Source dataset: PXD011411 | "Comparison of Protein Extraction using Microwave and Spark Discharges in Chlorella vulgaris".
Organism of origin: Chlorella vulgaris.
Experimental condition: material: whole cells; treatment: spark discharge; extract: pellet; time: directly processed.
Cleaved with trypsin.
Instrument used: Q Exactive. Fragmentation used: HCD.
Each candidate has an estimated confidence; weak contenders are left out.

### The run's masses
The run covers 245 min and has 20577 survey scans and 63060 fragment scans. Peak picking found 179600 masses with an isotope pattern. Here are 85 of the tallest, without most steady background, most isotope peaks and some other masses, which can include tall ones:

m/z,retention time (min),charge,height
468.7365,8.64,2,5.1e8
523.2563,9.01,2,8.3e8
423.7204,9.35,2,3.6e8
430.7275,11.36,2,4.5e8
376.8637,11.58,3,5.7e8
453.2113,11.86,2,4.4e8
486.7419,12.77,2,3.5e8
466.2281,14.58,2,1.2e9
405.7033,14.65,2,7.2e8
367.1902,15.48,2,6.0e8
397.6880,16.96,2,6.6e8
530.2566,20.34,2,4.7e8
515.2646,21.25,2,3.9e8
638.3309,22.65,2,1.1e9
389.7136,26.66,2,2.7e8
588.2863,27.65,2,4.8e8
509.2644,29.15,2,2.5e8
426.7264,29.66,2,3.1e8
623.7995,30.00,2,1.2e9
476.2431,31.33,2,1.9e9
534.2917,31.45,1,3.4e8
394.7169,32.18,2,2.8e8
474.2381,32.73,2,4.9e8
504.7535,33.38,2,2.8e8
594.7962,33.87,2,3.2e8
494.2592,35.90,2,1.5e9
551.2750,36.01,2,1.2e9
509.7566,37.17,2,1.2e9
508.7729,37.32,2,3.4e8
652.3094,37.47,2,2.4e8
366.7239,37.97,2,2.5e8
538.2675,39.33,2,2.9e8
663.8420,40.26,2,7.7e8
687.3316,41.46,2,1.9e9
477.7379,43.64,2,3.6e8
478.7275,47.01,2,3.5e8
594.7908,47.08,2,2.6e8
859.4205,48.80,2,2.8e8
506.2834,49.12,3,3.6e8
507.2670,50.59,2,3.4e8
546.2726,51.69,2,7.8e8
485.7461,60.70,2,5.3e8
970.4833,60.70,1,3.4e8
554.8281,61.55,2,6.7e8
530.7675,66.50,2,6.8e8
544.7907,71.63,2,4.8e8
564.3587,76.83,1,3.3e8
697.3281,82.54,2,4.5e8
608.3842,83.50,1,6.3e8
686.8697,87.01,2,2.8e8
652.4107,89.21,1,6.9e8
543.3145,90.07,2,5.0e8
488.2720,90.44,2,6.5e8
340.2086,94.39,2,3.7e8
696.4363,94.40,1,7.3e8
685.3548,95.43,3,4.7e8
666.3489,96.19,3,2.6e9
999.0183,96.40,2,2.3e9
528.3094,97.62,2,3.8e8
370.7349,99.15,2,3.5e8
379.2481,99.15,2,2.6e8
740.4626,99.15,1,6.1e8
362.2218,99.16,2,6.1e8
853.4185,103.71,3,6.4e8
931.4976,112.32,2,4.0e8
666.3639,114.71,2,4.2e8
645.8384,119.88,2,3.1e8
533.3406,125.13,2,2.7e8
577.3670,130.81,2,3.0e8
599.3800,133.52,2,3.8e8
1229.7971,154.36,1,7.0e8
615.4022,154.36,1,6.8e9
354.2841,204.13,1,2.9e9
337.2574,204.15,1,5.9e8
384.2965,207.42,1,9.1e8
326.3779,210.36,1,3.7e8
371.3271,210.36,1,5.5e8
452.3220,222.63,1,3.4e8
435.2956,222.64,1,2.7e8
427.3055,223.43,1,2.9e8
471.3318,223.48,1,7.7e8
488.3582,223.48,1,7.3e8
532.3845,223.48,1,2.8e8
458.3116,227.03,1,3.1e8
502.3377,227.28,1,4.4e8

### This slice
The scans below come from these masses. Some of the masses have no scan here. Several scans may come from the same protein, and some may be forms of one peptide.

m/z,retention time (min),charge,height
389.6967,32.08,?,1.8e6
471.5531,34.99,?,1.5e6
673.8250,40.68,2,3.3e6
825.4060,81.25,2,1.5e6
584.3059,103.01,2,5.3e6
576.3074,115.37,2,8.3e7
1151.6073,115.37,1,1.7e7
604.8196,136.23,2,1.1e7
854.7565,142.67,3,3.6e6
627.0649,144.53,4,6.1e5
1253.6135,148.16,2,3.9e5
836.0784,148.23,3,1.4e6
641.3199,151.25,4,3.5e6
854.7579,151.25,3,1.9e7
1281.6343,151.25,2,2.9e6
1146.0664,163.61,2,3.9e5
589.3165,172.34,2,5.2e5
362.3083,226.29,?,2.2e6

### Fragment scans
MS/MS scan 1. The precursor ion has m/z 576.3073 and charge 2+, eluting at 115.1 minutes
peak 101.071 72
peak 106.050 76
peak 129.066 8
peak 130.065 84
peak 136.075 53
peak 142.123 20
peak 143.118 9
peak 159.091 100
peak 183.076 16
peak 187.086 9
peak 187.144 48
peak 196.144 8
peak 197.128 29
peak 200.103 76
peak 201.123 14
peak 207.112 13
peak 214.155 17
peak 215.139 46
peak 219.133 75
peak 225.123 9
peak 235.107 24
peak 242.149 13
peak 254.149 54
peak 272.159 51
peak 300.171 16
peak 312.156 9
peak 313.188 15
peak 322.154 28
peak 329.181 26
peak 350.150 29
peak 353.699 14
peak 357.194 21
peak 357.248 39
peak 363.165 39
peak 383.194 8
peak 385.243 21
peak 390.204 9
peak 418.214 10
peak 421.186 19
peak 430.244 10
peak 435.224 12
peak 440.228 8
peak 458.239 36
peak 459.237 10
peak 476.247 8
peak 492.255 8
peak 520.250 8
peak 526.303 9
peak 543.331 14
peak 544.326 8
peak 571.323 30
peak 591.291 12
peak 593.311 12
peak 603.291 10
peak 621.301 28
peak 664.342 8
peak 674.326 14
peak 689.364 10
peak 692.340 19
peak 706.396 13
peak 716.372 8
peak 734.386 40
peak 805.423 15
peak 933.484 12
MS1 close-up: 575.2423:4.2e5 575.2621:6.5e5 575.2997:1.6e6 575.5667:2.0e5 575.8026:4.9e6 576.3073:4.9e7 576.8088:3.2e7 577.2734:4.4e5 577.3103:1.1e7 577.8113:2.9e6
Matches:
* ITGLWYAQLS 0.99
Fragment assignments:
Q immonium: 101.071
y1: 106.050
Y immonium: 136.075
W immonium: 159.091
a2: 187.144
b2-H2O: 197.128
AQ internal: 200.103
y2-H2O: 201.123
YA-CO internal: 207.112
QL-CO internal: 214.155
b2: 215.139
y2: 219.133
YA internal: 235.107
QL internal: 242.149
b3-H2O: 254.149
b3: 272.159
LW internal: 300.171
AQL internal: 313.188
WY-CO internal: 322.154
y3-H2O: 329.181
WY internal: 350.150
GLW internal: 357.194
a4: 357.248
YAQ internal: 363.165
b4: 385.243
WYA internal: 421.186
TGLW internal: 458.239
YAQL internal: 476.247
a5: 543.331
b5: 571.323
a6: 706.396
b6-H2O: 716.372
b6: 734.386
b7: 805.423
b8: 933.484

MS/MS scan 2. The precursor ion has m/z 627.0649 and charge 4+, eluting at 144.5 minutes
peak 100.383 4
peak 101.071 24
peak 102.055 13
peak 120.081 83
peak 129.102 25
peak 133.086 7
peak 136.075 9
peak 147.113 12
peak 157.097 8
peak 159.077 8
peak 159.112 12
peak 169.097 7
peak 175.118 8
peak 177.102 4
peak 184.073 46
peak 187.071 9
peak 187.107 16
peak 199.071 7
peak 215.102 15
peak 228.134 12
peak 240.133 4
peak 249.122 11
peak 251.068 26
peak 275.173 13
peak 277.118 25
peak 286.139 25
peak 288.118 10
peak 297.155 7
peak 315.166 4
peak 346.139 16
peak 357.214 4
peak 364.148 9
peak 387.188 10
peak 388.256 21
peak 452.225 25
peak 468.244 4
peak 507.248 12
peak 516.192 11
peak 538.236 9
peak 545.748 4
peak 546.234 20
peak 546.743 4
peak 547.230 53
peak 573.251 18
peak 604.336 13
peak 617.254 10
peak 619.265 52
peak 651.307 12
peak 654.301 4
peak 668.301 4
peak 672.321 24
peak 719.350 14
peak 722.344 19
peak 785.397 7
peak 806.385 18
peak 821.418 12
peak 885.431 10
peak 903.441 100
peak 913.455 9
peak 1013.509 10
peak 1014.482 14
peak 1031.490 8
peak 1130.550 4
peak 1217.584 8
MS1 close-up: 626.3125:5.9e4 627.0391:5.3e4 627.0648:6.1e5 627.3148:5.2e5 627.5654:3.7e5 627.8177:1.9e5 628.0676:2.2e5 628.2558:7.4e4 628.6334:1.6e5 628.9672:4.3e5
Matches:
* VDAVTGEIAGVFESVQPSDTDLGAK 0.99
Fragment assignments:
Q immonium: 101.071
E immonium: 102.055
F immonium: 120.081
y1-H2O: 129.102
y1: 147.113
GV internal: 157.097
TG internal: 159.077
DA internal: 187.071
a2: 187.107
b2: 215.102
VQ internal: 228.134
FE-CO internal: 249.122
y3: 275.173
FE internal: 277.118
b3: 286.139
TGE internal: 288.118
SVQ-H2O internal: 297.155
SVQ internal: 315.166
FES-H2O internal: 346.139
FES internal: 364.148
DAVT internal: 387.188
y4: 388.256
y9 2+: 452.225
b5-H2O: 468.244
y10-H2O 2+: 507.248
PSDTD internal: 516.192
y6: 604.336
b7-H2O: 654.301
b7: 672.321
y7: 719.350
b8: 785.397
y8: 806.385
y9-H2O: 885.431
y9: 903.441
b10: 913.455
y10-H2O: 1013.509
y10-NH3: 1014.482
y10: 1031.490
y11: 1130.550
y12: 1217.584

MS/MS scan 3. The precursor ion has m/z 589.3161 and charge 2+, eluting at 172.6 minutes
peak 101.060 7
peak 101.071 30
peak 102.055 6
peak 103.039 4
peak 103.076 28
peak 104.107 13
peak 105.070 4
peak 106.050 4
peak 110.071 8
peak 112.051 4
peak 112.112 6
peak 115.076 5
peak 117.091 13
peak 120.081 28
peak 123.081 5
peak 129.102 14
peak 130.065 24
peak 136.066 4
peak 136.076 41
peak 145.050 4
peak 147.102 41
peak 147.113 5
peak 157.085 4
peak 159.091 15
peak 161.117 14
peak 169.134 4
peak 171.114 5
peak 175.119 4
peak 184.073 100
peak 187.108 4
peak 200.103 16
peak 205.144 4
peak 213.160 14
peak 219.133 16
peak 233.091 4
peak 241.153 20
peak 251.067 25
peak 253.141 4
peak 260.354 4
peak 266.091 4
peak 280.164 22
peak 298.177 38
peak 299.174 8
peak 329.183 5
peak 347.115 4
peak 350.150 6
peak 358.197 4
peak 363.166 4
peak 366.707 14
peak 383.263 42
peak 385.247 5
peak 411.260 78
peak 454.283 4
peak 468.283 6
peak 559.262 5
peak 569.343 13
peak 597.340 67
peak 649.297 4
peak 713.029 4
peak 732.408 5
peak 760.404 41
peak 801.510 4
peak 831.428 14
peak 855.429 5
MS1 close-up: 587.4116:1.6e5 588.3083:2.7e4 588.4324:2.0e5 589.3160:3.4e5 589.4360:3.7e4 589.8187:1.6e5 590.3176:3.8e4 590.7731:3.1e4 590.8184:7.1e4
Compared with scan 1, the neutral mass is about 26.02 Da heavier. Shared peaks include that scan's y1 and y2. Shifted by that mass: that scan's b2 to 241.153, b3 to 298.177, b4 to 411.260, b5 to 597.340, b6 to 760.404.
Matches:
* (+26.02)-ITGLWYAQLS 0.90
Fragment assignments:
Q immonium: 101.071
y1: 106.050
a1: 112.112
Y immonium: 136.076
W immonium: 159.091
a2: 213.160
y2: 219.133
b2: 241.153
b3-H2O: 280.164
b3: 298.177
y3-H2O: 329.183
YAQ internal: 363.166
a4: 383.263
b4: 411.260
a5: 569.343
b5: 597.340
a6: 732.408
b6: 760.404

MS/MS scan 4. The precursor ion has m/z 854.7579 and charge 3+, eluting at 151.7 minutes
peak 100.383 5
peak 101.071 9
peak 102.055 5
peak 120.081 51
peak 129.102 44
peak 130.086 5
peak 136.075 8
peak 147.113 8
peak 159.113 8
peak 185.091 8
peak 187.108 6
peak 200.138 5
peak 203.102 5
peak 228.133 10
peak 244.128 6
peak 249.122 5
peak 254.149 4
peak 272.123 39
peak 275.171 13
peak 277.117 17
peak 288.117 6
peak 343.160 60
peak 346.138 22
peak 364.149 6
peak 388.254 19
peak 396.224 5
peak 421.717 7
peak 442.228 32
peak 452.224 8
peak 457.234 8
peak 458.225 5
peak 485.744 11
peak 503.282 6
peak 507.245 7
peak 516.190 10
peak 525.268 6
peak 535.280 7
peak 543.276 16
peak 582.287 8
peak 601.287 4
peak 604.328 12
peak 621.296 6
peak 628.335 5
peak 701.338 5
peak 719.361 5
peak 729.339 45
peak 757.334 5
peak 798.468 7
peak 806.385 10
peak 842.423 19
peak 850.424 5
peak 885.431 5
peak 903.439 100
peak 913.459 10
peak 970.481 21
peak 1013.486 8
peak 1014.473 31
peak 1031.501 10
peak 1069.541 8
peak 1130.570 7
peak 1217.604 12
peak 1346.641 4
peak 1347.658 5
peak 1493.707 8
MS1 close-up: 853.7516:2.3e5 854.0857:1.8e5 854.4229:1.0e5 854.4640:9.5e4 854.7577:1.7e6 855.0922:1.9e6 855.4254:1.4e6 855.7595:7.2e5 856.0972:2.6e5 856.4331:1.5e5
Relative to scan 2, the neutral mass is about 57.02 Da heavier. The peaks in common include that scan's y6, y7, y8, y9, y9 2+, y10, y11 and y12. Shifted by that mass: that scan's b2 to 272.123, b3 to 343.160, b7 to 729.339, b8 to 842.423, b10 to 970.481.
Matches:
* (+57.02)-VDAVTGEIAGVFESVQPSDTDLGAK 0.70
Fragment assignments:
Q immonium: 101.071
E immonium: 102.055
F immonium: 120.081
a1: 129.102
y1-NH3: 130.086
y1: 147.113
SV-CO internal: 159.113
PS internal: 185.091
SV internal: 187.108
y2-H2O: 200.138
VQ internal: 228.133
a2: 244.128
FE-CO internal: 249.122
b2: 272.123
y3: 275.171
FE internal: 277.117
TGE internal: 288.117
b3: 343.160
FES-H2O internal: 346.138
FES internal: 364.149
y4: 388.254
b4: 442.228
y9 2+: 452.224
y5: 503.282
y10-H2O 2+: 507.245
PSDTD internal: 516.190
b5-H2O: 525.268
b5: 543.276
b6-H2O: 582.287
y6: 604.328
y7-H2O: 701.338
y7: 719.361
b7: 729.339
y8: 806.385
b8: 842.423
y9-H2O: 885.431
y9: 903.439
b9: 913.459
b10: 970.481
y10-H2O: 1013.486
y10-NH3: 1014.473
y10: 1031.501
b11: 1069.541
y11: 1130.570
y12: 1217.604
y13: 1346.641
y14: 1493.707

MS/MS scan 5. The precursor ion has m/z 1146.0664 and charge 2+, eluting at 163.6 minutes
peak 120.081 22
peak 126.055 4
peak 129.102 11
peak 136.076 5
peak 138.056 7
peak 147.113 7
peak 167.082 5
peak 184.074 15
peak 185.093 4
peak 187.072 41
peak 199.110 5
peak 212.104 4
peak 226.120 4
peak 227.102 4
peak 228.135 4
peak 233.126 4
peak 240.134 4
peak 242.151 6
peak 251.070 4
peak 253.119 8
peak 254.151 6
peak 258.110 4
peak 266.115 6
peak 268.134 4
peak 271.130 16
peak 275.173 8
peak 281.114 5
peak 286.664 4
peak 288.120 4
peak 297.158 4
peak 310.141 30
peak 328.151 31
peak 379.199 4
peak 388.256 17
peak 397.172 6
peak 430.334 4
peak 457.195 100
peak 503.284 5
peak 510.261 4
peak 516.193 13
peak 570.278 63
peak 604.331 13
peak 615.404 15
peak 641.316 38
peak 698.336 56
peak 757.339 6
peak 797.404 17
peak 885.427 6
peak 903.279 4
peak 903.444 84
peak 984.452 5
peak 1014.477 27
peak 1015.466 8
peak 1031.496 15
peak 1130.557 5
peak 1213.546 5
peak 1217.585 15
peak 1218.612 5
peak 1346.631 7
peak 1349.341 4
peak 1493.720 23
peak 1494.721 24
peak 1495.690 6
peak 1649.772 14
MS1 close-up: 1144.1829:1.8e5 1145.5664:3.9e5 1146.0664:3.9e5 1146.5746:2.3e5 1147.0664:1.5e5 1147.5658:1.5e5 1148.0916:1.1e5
Compared with scan 2, this peptide measures about 214.11 Da lighter. Recurring here: that scan's y1, y3, y4, y6, y9, y10, y11 and y12.
Matches:
* AVTGEIAGVFESVQPSDTDLGAK 0.90
Fragment assignments:
F immonium: 120.081
y1-H2O: 129.102
y1: 147.113
AGV internal: 228.135
IAG internal: 242.151
b3-H2O: 254.151
y3: 275.173
TGE internal: 288.120
y4: 388.256
y5: 503.284
PSDTD internal: 516.193
y6: 604.331
y9-H2O: 885.427
y9: 903.444
y10-NH3: 1014.477
y10: 1031.496
y11: 1130.557
y12: 1217.585
y13: 1346.631
y14: 1493.720
y14 13C: 1494.721
y16: 1649.772

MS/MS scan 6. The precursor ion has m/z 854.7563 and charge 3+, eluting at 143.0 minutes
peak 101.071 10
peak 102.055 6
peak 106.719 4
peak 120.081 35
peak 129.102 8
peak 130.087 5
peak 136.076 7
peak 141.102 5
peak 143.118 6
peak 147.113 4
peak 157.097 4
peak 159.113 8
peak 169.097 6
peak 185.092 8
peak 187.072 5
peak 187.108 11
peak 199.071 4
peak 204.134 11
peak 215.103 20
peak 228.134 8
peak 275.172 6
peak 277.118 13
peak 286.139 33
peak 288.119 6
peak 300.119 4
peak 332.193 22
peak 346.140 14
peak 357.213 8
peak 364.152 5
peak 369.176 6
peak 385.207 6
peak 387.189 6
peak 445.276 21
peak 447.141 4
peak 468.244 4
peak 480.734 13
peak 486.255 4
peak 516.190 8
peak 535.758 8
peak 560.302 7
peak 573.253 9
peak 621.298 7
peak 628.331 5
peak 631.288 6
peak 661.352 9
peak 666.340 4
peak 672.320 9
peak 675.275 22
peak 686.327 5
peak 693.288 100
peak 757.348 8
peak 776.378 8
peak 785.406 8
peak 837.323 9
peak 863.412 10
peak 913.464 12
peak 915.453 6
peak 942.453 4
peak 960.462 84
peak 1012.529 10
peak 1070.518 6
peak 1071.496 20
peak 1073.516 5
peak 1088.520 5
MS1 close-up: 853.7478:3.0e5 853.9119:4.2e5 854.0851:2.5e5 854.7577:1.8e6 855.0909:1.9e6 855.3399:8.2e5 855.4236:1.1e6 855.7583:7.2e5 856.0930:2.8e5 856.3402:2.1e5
Matches: no peptide assigned

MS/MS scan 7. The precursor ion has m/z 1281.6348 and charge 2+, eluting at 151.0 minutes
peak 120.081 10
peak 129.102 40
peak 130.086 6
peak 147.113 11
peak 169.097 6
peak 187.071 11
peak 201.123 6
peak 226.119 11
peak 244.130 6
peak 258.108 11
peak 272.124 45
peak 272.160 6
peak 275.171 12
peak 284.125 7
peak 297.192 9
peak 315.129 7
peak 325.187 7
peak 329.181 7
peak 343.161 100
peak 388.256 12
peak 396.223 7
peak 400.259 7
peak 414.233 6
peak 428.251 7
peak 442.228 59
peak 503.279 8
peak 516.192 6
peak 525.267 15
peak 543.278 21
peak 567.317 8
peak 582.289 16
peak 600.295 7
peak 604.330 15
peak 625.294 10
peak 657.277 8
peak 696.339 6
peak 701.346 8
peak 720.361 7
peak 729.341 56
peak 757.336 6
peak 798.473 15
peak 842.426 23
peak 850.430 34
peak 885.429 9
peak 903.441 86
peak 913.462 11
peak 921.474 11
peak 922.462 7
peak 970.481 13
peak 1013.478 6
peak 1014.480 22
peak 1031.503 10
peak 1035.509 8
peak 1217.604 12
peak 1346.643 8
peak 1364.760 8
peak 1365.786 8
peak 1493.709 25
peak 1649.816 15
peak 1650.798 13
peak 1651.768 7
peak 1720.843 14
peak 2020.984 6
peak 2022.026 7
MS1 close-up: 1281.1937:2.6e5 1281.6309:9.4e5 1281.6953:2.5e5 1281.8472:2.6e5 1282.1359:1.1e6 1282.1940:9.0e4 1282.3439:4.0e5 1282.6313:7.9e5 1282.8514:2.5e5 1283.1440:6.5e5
Compared with scan 2, this peptide measures about 57.02 Da heavier. Recurring here: that scan's y1, y3, y4, y6, y9, y10 and y12. Shifted by that mass: scan 2's b2 to 272.124, b3 to 343.161, b7 to 729.341, b8 to 842.426, b10 to 970.481.
Matches:
* (+57.02)-VDAVTGEIAGVFESVQPSDTDLGAK 0.75
Fragment assignments:
F immonium: 120.081
a1: 129.102
y1-NH3: 130.086
y1: 147.113
DA internal: 187.071
y2-NH3: 201.123
QP internal: 226.119
a2: 244.130
b2: 272.124
AVT internal: 272.160
y3: 275.171
VQP internal: 325.187
AVTG internal: 329.181
b3: 343.161
y4: 388.256
a4: 414.233
b4: 442.228
y5: 503.279
PSDTD internal: 516.192
b5-H2O: 525.267
b5: 543.278
b6-H2O: 582.289
b6: 600.295
y6: 604.330
y7-H2O: 701.346
b7: 729.341
b8: 842.426
y9-H2O: 885.429
y9: 903.441
b9: 913.462
b10: 970.481
y10-NH3: 1014.480
y10: 1031.503
y12: 1217.604
y13: 1346.643
y14: 1493.709
y17: 1720.843

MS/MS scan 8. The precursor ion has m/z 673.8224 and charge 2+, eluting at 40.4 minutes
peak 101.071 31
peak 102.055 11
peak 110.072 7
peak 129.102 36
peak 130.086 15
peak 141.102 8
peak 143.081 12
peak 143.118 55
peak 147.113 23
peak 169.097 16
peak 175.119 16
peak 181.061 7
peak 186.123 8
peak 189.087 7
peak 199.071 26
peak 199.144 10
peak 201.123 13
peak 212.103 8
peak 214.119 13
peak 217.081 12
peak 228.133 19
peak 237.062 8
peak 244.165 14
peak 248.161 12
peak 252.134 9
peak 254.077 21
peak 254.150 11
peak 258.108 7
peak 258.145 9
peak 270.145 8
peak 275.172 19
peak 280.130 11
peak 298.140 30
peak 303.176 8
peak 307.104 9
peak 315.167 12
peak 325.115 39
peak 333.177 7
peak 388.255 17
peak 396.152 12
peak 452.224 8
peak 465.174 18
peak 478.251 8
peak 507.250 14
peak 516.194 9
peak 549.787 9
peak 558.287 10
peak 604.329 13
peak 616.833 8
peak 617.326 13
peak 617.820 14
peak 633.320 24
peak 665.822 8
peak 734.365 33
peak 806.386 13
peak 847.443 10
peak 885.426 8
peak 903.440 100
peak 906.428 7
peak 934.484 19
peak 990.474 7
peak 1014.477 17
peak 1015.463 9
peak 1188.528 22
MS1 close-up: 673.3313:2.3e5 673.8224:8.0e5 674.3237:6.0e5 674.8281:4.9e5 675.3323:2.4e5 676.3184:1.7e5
Relative to scan 5, the neutral mass is about 944.49 Da lighter. Shared peaks include that scan's y1, y3, y4, y6 and y9.
Matches:
* ESVQPSDTDLGAK 0.99
Fragment assignments:
Q immonium: 101.071
a1: 102.055
y1-H2O: 129.102
y1-NH3: 130.086
y1: 147.113
a2: 189.087
b2-H2O: 199.071
y2-NH3: 201.123
b2: 217.081
y3-NH3: 258.145
y3: 275.172
b3-H2O: 298.140
SVQ internal: 315.167
y4: 388.255
y9 2+: 452.224
y10-H2O 2+: 507.250
PSDTD internal: 516.194
y6: 604.329
y8: 806.386
y9-H2O: 885.426
y9: 903.440
y10-NH3: 1014.477

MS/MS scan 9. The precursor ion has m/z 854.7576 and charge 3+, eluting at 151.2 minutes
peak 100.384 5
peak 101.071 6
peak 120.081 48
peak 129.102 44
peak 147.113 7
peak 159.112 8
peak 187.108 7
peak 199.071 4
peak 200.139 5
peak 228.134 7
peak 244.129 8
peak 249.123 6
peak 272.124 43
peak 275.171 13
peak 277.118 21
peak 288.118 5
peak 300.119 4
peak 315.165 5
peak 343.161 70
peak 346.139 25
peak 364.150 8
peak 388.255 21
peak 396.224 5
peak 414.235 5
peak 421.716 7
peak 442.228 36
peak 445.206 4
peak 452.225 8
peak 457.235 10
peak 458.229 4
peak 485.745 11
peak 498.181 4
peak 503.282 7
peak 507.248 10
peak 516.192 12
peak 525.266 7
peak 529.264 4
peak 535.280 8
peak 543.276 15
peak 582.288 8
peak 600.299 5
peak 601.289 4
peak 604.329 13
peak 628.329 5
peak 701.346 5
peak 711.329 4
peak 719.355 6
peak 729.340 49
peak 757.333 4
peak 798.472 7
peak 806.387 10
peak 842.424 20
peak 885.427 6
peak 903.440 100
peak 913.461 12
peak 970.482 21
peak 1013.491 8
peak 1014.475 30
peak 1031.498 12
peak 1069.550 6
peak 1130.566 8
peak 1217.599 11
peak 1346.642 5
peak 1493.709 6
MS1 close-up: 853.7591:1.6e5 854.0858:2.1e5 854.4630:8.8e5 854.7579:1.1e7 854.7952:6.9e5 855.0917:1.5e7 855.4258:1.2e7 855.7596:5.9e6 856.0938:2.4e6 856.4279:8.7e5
Compared with scan 2, this peptide measures about 57.02 Da heavier. Shared peaks include scan 2's y6, y7, y8, y9, y9 2+, y10, y11 and y12. Shifted by that mass: scan 2's b2 to 272.124, b3 to 343.161, b7 to 729.340, b8 to 842.424, b10 to 970.482.
Matches:
* (+57.02)-VDAVTGEIAGVFESVQPSDTDLGAK 0.75
Fragment assignments:
Q immonium: 101.071
F immonium: 120.081
a1: 129.102
y1: 147.113
SV-CO internal: 159.112
SV internal: 187.108
y2-H2O: 200.139
VQ internal: 228.134
a2: 244.129
FE-CO internal: 249.123
b2: 272.124
y3: 275.171
FE internal: 277.118
TGE internal: 288.118
PSD internal: 300.119
a3: 315.165
b3: 343.161
FES-H2O internal: 346.139
FES internal: 364.150
y4: 388.255
a4: 414.235
b4: 442.228
y9 2+: 452.225
y5: 503.282
y10-H2O 2+: 507.248
PSDTD internal: 516.192
b5-H2O: 525.266
b5: 543.276
b6-H2O: 582.288
b6: 600.299
y6: 604.329
y7-H2O: 701.346
b7-H2O: 711.329
y7: 719.355
b7: 729.340
y8: 806.387
b8: 842.424
y9-H2O: 885.427
y9: 903.440
b9: 913.461
b10: 970.482
y10-H2O: 1013.491
y10-NH3: 1014.475
y10: 1031.498
b11: 1069.550
y11: 1130.566
y12: 1217.599
y13: 1346.642
y14: 1493.709

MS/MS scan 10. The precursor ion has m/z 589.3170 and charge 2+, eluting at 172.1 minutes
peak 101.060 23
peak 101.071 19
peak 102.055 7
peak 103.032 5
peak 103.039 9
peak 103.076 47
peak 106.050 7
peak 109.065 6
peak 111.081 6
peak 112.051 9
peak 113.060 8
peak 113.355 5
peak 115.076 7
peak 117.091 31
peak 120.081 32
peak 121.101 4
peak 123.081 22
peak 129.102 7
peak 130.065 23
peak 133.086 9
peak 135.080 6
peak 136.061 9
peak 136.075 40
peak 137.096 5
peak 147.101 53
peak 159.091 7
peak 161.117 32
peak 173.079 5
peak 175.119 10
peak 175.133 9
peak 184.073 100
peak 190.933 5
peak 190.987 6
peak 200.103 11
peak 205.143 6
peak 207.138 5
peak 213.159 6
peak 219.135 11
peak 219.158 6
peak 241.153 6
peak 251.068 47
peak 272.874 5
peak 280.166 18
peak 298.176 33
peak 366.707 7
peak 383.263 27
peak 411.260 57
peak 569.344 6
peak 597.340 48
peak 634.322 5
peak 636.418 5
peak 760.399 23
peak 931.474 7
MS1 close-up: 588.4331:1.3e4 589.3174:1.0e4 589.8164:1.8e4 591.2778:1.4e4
Same precursor as scan 3. Shared peaks include scan 3's b2, b3, b4, b5, b6, y1 and y2.
Matches:
* (+26.02)-ITGLWYAQLS 0.90
Fragment assignments:
Q immonium: 101.071
y1: 106.050
Y immonium: 136.075
W immonium: 159.091
a2: 213.159
y2: 219.135
b2: 241.153
b3-H2O: 280.166
b3: 298.176
a4: 383.263
b4: 411.260
a5: 569.344
b5: 597.340
b6: 760.399

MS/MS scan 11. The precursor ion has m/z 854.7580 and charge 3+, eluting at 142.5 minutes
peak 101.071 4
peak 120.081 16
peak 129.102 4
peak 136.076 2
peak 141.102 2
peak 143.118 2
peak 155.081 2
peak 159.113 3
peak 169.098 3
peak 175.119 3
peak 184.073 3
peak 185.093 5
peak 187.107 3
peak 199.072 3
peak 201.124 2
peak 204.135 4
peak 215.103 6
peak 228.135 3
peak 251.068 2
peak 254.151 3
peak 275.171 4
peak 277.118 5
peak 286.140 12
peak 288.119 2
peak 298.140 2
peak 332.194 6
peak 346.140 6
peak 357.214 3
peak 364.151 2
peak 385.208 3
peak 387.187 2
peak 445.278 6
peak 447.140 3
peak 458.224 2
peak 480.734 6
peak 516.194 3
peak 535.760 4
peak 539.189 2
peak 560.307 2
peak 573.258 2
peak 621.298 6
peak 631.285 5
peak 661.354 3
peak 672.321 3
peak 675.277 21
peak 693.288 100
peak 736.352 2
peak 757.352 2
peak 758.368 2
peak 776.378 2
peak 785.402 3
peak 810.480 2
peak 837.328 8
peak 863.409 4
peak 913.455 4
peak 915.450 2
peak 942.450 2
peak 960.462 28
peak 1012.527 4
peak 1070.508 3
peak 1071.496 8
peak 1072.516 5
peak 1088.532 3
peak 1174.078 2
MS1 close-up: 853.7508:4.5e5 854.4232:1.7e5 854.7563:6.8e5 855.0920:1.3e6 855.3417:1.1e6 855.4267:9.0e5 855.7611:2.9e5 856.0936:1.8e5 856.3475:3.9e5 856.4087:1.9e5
Matches: not identified

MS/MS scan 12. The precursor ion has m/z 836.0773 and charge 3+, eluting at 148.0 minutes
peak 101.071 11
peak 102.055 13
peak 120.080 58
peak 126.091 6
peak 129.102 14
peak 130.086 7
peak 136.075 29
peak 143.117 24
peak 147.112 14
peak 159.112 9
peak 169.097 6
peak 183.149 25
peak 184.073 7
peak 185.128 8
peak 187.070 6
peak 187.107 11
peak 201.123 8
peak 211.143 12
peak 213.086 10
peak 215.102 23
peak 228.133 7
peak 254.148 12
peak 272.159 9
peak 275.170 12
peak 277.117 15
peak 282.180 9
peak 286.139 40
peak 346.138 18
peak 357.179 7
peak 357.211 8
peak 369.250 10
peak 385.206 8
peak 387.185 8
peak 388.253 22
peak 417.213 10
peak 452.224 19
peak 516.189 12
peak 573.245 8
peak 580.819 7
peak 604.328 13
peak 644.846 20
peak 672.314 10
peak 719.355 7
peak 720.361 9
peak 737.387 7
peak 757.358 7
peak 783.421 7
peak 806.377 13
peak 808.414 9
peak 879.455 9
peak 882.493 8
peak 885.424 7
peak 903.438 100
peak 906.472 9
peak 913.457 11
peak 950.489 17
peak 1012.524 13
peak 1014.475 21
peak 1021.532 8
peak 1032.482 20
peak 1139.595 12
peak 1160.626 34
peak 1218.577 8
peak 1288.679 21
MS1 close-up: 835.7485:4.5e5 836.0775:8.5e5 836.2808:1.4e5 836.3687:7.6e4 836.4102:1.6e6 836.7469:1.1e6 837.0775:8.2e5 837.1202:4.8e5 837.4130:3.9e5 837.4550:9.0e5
Relative to scan 2, the neutral mass is about 0.98 Da heavier. Recurring here: that scan's y1, y3, y4, y6, y7, y8, y9 and y9 2+. Shifted by that mass: scan 2's y10 to 1032.482, y12 to 1218.577.
Matches:
* VDAVTGEIAGVFESVQ(+0.98)PSDTDLGAK 0.99
Fragment assignments:
E immonium: 102.055
F immonium: 120.080
y1-H2O: 129.102
y1-NH3: 130.086
y1: 147.112
IA internal: 185.128
DA internal: 187.070
a2: 187.107
y2-NH3: 201.123
b2: 215.102
AGV internal: 228.133
AVT-H2O internal: 254.148
AVT internal: 272.159
y3: 275.170
FE internal: 277.117
b3: 286.139
a4: 357.211
b4: 385.206
DAVT internal: 387.185
y4: 388.253
y9 2+: 452.224
PSDTD internal: 516.189
y6: 604.328
b7: 672.314
y7: 719.355
y8: 806.377
y9-H2O: 885.424
y9: 903.438
b10: 913.457
b11: 1012.524
y10-H2O: 1014.475
y10: 1032.482
y12: 1218.577

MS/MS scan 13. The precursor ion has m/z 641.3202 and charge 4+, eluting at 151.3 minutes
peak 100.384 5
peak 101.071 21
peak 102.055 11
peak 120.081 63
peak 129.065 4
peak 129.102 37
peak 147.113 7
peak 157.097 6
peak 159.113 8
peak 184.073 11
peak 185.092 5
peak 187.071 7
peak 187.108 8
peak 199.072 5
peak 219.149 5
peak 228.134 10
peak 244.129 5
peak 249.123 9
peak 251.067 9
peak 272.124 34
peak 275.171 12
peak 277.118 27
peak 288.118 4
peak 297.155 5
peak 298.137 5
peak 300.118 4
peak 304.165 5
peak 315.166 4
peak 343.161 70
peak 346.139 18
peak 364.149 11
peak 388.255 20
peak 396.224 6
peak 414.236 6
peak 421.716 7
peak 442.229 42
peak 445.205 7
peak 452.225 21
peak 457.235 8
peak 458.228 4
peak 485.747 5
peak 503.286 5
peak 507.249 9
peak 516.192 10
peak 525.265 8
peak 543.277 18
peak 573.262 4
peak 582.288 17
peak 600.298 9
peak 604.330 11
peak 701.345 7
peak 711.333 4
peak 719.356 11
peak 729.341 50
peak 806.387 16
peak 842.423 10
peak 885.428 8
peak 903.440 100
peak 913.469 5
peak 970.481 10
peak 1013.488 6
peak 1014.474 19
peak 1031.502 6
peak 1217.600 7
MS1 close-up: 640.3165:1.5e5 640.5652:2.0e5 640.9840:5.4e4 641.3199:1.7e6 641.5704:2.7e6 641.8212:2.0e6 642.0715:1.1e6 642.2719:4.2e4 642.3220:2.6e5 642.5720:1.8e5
Against scan 2, the neutral mass is about 57.02 Da heavier. Recurring here: scan 2's y4, y6, y7, y8, y9, y9 2+, y10 and y12. Shifted by that mass: scan 2's b2 to 272.124, b3 to 343.161, b7 to 729.341, b8 to 842.423, b10 to 970.481.
Matches:
* (+57.02)-VDAVTGEIAGVFESVQPSDTDLGAK 0.90
Fragment assignments:
Q immonium: 101.071
E immonium: 102.055
F immonium: 120.081
AG internal: 129.065
a1: 129.102
y1: 147.113
b1: 157.097
SV-CO internal: 159.113
PS internal: 185.092
DA internal: 187.071
SV internal: 187.108
VQ internal: 228.134
a2: 244.129
FE-CO internal: 249.123
b2: 272.124
y3: 275.171
FE internal: 277.118
TGE internal: 288.118
PSD internal: 300.118
GVF internal: 304.165
a3: 315.166
b3: 343.161
FES-H2O internal: 346.139
FES internal: 364.149
y4: 388.255
a4: 414.236
b4: 442.229
y9 2+: 452.225
y5: 503.286
y10-H2O 2+: 507.249
PSDTD internal: 516.192
b5-H2O: 525.265
b5: 543.277
b6-H2O: 582.288
b6: 600.298
y6: 604.330
y7-H2O: 701.345
b7-H2O: 711.333
y7: 719.356
b7: 729.341
y8: 806.387
b8: 842.423
y9-H2O: 885.428
y9: 903.440
b9: 913.469
b10: 970.481
y10-H2O: 1013.488
y10-NH3: 1014.474
y10: 1031.502
y12: 1217.600

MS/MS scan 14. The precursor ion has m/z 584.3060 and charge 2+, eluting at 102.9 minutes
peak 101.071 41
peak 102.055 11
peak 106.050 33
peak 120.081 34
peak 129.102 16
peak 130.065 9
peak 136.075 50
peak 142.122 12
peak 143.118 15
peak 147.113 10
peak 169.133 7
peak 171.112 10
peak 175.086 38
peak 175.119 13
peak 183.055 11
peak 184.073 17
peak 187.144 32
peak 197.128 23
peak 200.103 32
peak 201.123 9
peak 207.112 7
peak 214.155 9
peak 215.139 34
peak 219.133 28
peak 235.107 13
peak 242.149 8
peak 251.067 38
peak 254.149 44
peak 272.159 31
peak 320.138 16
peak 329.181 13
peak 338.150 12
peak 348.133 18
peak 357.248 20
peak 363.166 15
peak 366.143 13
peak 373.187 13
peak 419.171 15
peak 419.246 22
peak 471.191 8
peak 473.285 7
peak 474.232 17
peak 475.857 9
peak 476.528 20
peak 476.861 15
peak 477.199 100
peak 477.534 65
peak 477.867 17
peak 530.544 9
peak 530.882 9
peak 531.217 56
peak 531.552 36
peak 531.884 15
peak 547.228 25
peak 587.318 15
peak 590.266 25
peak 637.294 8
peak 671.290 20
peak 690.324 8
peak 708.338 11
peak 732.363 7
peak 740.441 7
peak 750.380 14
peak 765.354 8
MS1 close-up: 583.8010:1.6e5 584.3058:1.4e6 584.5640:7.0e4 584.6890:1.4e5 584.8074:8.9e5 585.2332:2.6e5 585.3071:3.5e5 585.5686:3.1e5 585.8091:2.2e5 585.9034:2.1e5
Compared with scan 1, the neutral mass is about 16.00 Da heavier. Shared peaks include that scan's b2, b3, y1 and y2. Moved by the same mass: that scan's b5 to 587.318, b6 to 750.380.
Matches:
* ITGLW(+15.99)YAQLS 0.75
Fragment assignments:
Q immonium: 101.071
y1: 106.050
Y immonium: 136.075
a2: 187.144
b2-H2O: 197.128
y2-H2O: 201.123
b2: 215.139
y2: 219.133
b3-H2O: 254.149
b3: 272.159
y3-H2O: 329.181
YAQ internal: 363.166
GLW(+15.99) internal: 373.187
TGLW(+15.99) internal: 474.232
b5: 587.318
b6-H2O: 732.363
b6: 750.380
y6-H2O: 765.354

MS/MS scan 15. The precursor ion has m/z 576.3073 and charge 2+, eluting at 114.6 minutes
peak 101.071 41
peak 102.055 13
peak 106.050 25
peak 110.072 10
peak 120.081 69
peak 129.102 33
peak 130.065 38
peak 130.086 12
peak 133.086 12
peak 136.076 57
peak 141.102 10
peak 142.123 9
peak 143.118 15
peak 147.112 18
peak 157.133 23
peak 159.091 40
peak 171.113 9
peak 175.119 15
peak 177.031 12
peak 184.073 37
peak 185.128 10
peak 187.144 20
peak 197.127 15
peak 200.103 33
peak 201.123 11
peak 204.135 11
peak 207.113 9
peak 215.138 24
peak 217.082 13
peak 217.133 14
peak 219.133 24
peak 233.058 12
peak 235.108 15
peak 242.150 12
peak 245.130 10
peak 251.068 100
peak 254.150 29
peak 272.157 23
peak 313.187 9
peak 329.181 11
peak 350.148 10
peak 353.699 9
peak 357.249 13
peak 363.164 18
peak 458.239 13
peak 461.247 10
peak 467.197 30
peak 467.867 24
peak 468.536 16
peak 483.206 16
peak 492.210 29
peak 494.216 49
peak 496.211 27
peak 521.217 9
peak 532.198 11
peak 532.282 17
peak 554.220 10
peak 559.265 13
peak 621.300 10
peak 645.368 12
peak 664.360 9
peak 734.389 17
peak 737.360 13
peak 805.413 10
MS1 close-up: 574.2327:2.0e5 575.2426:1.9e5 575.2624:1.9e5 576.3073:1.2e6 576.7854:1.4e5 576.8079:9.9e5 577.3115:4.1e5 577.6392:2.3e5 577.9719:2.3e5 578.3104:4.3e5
Same precursor as scan 1. Shared peaks include that scan's b2, b3, b6, b7, y1 and y2.
Matches:
* ITGLWYAQLS 0.99
Fragment assignments:
Q immonium: 101.071
y1: 106.050
Y immonium: 136.076
W immonium: 159.091
a2: 187.144
b2-H2O: 197.127
y2-H2O: 201.123
b2: 215.138
y2: 219.133
b3-H2O: 254.150
b3: 272.157
AQL internal: 313.187
y3-H2O: 329.181
YAQ internal: 363.164
TGLW internal: 458.239
b6: 734.389
b7: 805.413

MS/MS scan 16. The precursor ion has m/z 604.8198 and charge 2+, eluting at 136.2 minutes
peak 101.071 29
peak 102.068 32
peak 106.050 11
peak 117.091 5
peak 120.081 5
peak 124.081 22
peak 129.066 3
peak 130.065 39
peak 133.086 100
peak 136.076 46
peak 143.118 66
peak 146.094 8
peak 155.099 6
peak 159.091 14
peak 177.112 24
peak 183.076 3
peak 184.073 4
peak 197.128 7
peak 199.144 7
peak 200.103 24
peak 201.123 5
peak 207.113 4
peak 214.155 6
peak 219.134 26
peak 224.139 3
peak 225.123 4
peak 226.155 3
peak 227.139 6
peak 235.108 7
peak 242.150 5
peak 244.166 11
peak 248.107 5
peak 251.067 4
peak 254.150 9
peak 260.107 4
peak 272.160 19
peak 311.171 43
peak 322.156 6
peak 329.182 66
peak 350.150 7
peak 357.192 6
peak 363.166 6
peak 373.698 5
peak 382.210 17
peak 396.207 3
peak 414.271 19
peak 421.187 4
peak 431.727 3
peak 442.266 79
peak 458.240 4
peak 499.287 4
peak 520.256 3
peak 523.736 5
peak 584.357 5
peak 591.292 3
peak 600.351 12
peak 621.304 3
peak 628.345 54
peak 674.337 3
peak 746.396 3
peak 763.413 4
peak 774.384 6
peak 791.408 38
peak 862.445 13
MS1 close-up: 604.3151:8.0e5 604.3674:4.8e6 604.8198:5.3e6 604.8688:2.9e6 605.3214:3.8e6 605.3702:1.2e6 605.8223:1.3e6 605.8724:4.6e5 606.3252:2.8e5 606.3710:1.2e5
Relative to scan 1, the neutral mass is about 57.02 Da heavier. Recurring here: scan 1's y1 and y2. Shifted by that mass: that scan's b2 to 272.160, b3 to 329.182, b4 to 442.266, b5 to 628.345, b6 to 791.408.
Matches:
* (+57.02)-ITGLWYAQLS 0.75
Fragment assignments:
Q immonium: 101.071
y1: 106.050
Y immonium: 136.076
a1: 143.118
W immonium: 159.091
AQ internal: 200.103
y2-H2O: 201.123
YA-CO internal: 207.113
QL-CO internal: 214.155
y2: 219.134
YA internal: 235.108
QL internal: 242.150
a2: 244.166
b2-H2O: 254.150
b2: 272.160
b3-H2O: 311.171
WY-CO internal: 322.156
b3: 329.182
WY internal: 350.150
GLW internal: 357.192
YAQ internal: 363.166
a4: 414.271
WYA internal: 421.187
b4: 442.266
TGLW internal: 458.240
GLWY internal: 520.256
a5: 600.351
b5: 628.345
a6: 763.413
b6: 791.408
b7: 862.445

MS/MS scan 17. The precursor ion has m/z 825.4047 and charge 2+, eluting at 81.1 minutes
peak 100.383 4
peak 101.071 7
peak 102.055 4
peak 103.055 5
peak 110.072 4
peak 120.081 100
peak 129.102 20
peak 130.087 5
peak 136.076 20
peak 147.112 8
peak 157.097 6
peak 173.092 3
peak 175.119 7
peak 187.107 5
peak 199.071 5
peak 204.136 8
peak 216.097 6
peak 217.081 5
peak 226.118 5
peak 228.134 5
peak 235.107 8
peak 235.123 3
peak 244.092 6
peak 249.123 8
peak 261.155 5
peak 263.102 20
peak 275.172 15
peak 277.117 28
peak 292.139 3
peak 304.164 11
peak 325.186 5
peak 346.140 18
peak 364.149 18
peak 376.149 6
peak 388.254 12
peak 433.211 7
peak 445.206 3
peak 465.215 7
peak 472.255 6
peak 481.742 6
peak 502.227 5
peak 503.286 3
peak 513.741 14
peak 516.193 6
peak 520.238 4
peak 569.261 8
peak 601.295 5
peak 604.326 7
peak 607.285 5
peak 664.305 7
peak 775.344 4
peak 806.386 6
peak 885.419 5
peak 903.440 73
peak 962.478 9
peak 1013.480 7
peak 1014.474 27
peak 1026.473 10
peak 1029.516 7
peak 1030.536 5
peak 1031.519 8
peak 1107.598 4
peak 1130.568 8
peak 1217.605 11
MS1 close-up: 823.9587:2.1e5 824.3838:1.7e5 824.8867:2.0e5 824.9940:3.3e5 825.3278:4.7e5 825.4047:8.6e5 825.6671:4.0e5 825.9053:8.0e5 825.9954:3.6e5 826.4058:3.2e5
Against scan 8, the neutral mass is about 303.16 Da heavier. Shared peaks include that scan's y1, y3, y4, y6, y8 and y9. Moved by the same mass: scan 8's b2 to 520.238 (b5 here).
Matches:
* GVFESVQPSDTDLGAK 0.99
Fragment assignments:
Q immonium: 101.071
E immonium: 102.055
F immonium: 120.081
a2: 129.102
y1-NH3: 130.087
y1: 147.112
b2: 157.097
SV internal: 187.107
ES-H2O internal: 199.071
ES internal: 217.081
QP internal: 226.118
VQ internal: 228.134
FE-CO internal: 249.123
y3: 275.172
FE internal: 277.117
b3: 304.164
VQP internal: 325.186
FES-H2O internal: 346.140
FES internal: 364.149
y4: 388.254
b4: 433.211
b5-H2O: 502.227
y5: 503.286
PSDTD internal: 516.193
b5: 520.238
b6-H2O: 601.295
y6: 604.326
y8: 806.386
y9-H2O: 885.419
y9: 903.440
y10-H2O: 1013.480
y10-NH3: 1014.474
y11: 1130.568
y12: 1217.605

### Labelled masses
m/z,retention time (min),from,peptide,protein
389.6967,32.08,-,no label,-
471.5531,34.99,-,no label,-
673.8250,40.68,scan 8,ESVQPSDTDLGAK,33kDa oxygen evolving protein of photosystem II (A0A9D4TTL9)
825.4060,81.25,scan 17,GVFESVQPSDTDLGAK,33kDa oxygen evolving protein of photosystem II (A0A9D4TTL9)
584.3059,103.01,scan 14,ITGLW(+15.99)YAQLS (uncertain),"33kDa oxygen evolving protein of photosystem II (A0A9D4TTL9), if the peptide is right"
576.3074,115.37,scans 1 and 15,ITGLWYAQLS,33kDa oxygen evolving protein of photosystem II (A0A9D4TTL9)
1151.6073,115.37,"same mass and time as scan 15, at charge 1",ITGLWYAQLS,33kDa oxygen evolving protein of photosystem II (A0A9D4TTL9)
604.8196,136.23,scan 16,(+57.02)-ITGLWYAQLS (uncertain),"33kDa oxygen evolving protein of photosystem II (A0A9D4TTL9), if the peptide is right"
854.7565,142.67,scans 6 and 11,no label,-
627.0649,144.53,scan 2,VDAVTGEIAGVFESVQPSDTDLGAK,33kDa oxygen evolving protein of photosystem II (A0A9D4TTL9)
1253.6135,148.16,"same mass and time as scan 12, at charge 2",VDAVTGEIAGVFESVQ(+0.98)PSDTDLGAK,33kDa oxygen evolving protein of photosystem II (A0A9D4TTL9)
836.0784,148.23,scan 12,VDAVTGEIAGVFESVQ(+0.98)PSDTDLGAK,33kDa oxygen evolving protein of photosystem II (A0A9D4TTL9)
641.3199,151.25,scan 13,(+57.02)-VDAVTGEIAGVFESVQPSDTDLGAK,33kDa oxygen evolving protein of photosystem II (A0A9D4TTL9)
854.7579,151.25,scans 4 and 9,(+57.02)-VDAVTGEIAGVFESVQPSDTDLGAK (uncertain),"33kDa oxygen evolving protein of photosystem II (A0A9D4TTL9), if the peptide is right"
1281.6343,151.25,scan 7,(+57.02)-VDAVTGEIAGVFESVQPSDTDLGAK (uncertain),"33kDa oxygen evolving protein of photosystem II (A0A9D4TTL9), if the peptide is right"
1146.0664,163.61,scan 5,AVTGEIAGVFESVQPSDTDLGAK,33kDa oxygen evolving protein of photosystem II (A0A9D4TTL9)
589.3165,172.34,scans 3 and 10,(+26.02)-ITGLWYAQLS,33kDa oxygen evolving protein of photosystem II (A0A9D4TTL9)
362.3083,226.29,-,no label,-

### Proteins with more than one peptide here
- Scans 1, 2, 3, 5, 8, 10, 12, 13, 15 and 17: 5 peptides of 33kDa oxygen evolving protein of photosystem II (D9Q98_002581, A0A9D4TTL9). These scans cover residues 257-281 and 288-297 of its 297 residues. Scans 4, 7, 9, 14 and 16 may belong here too.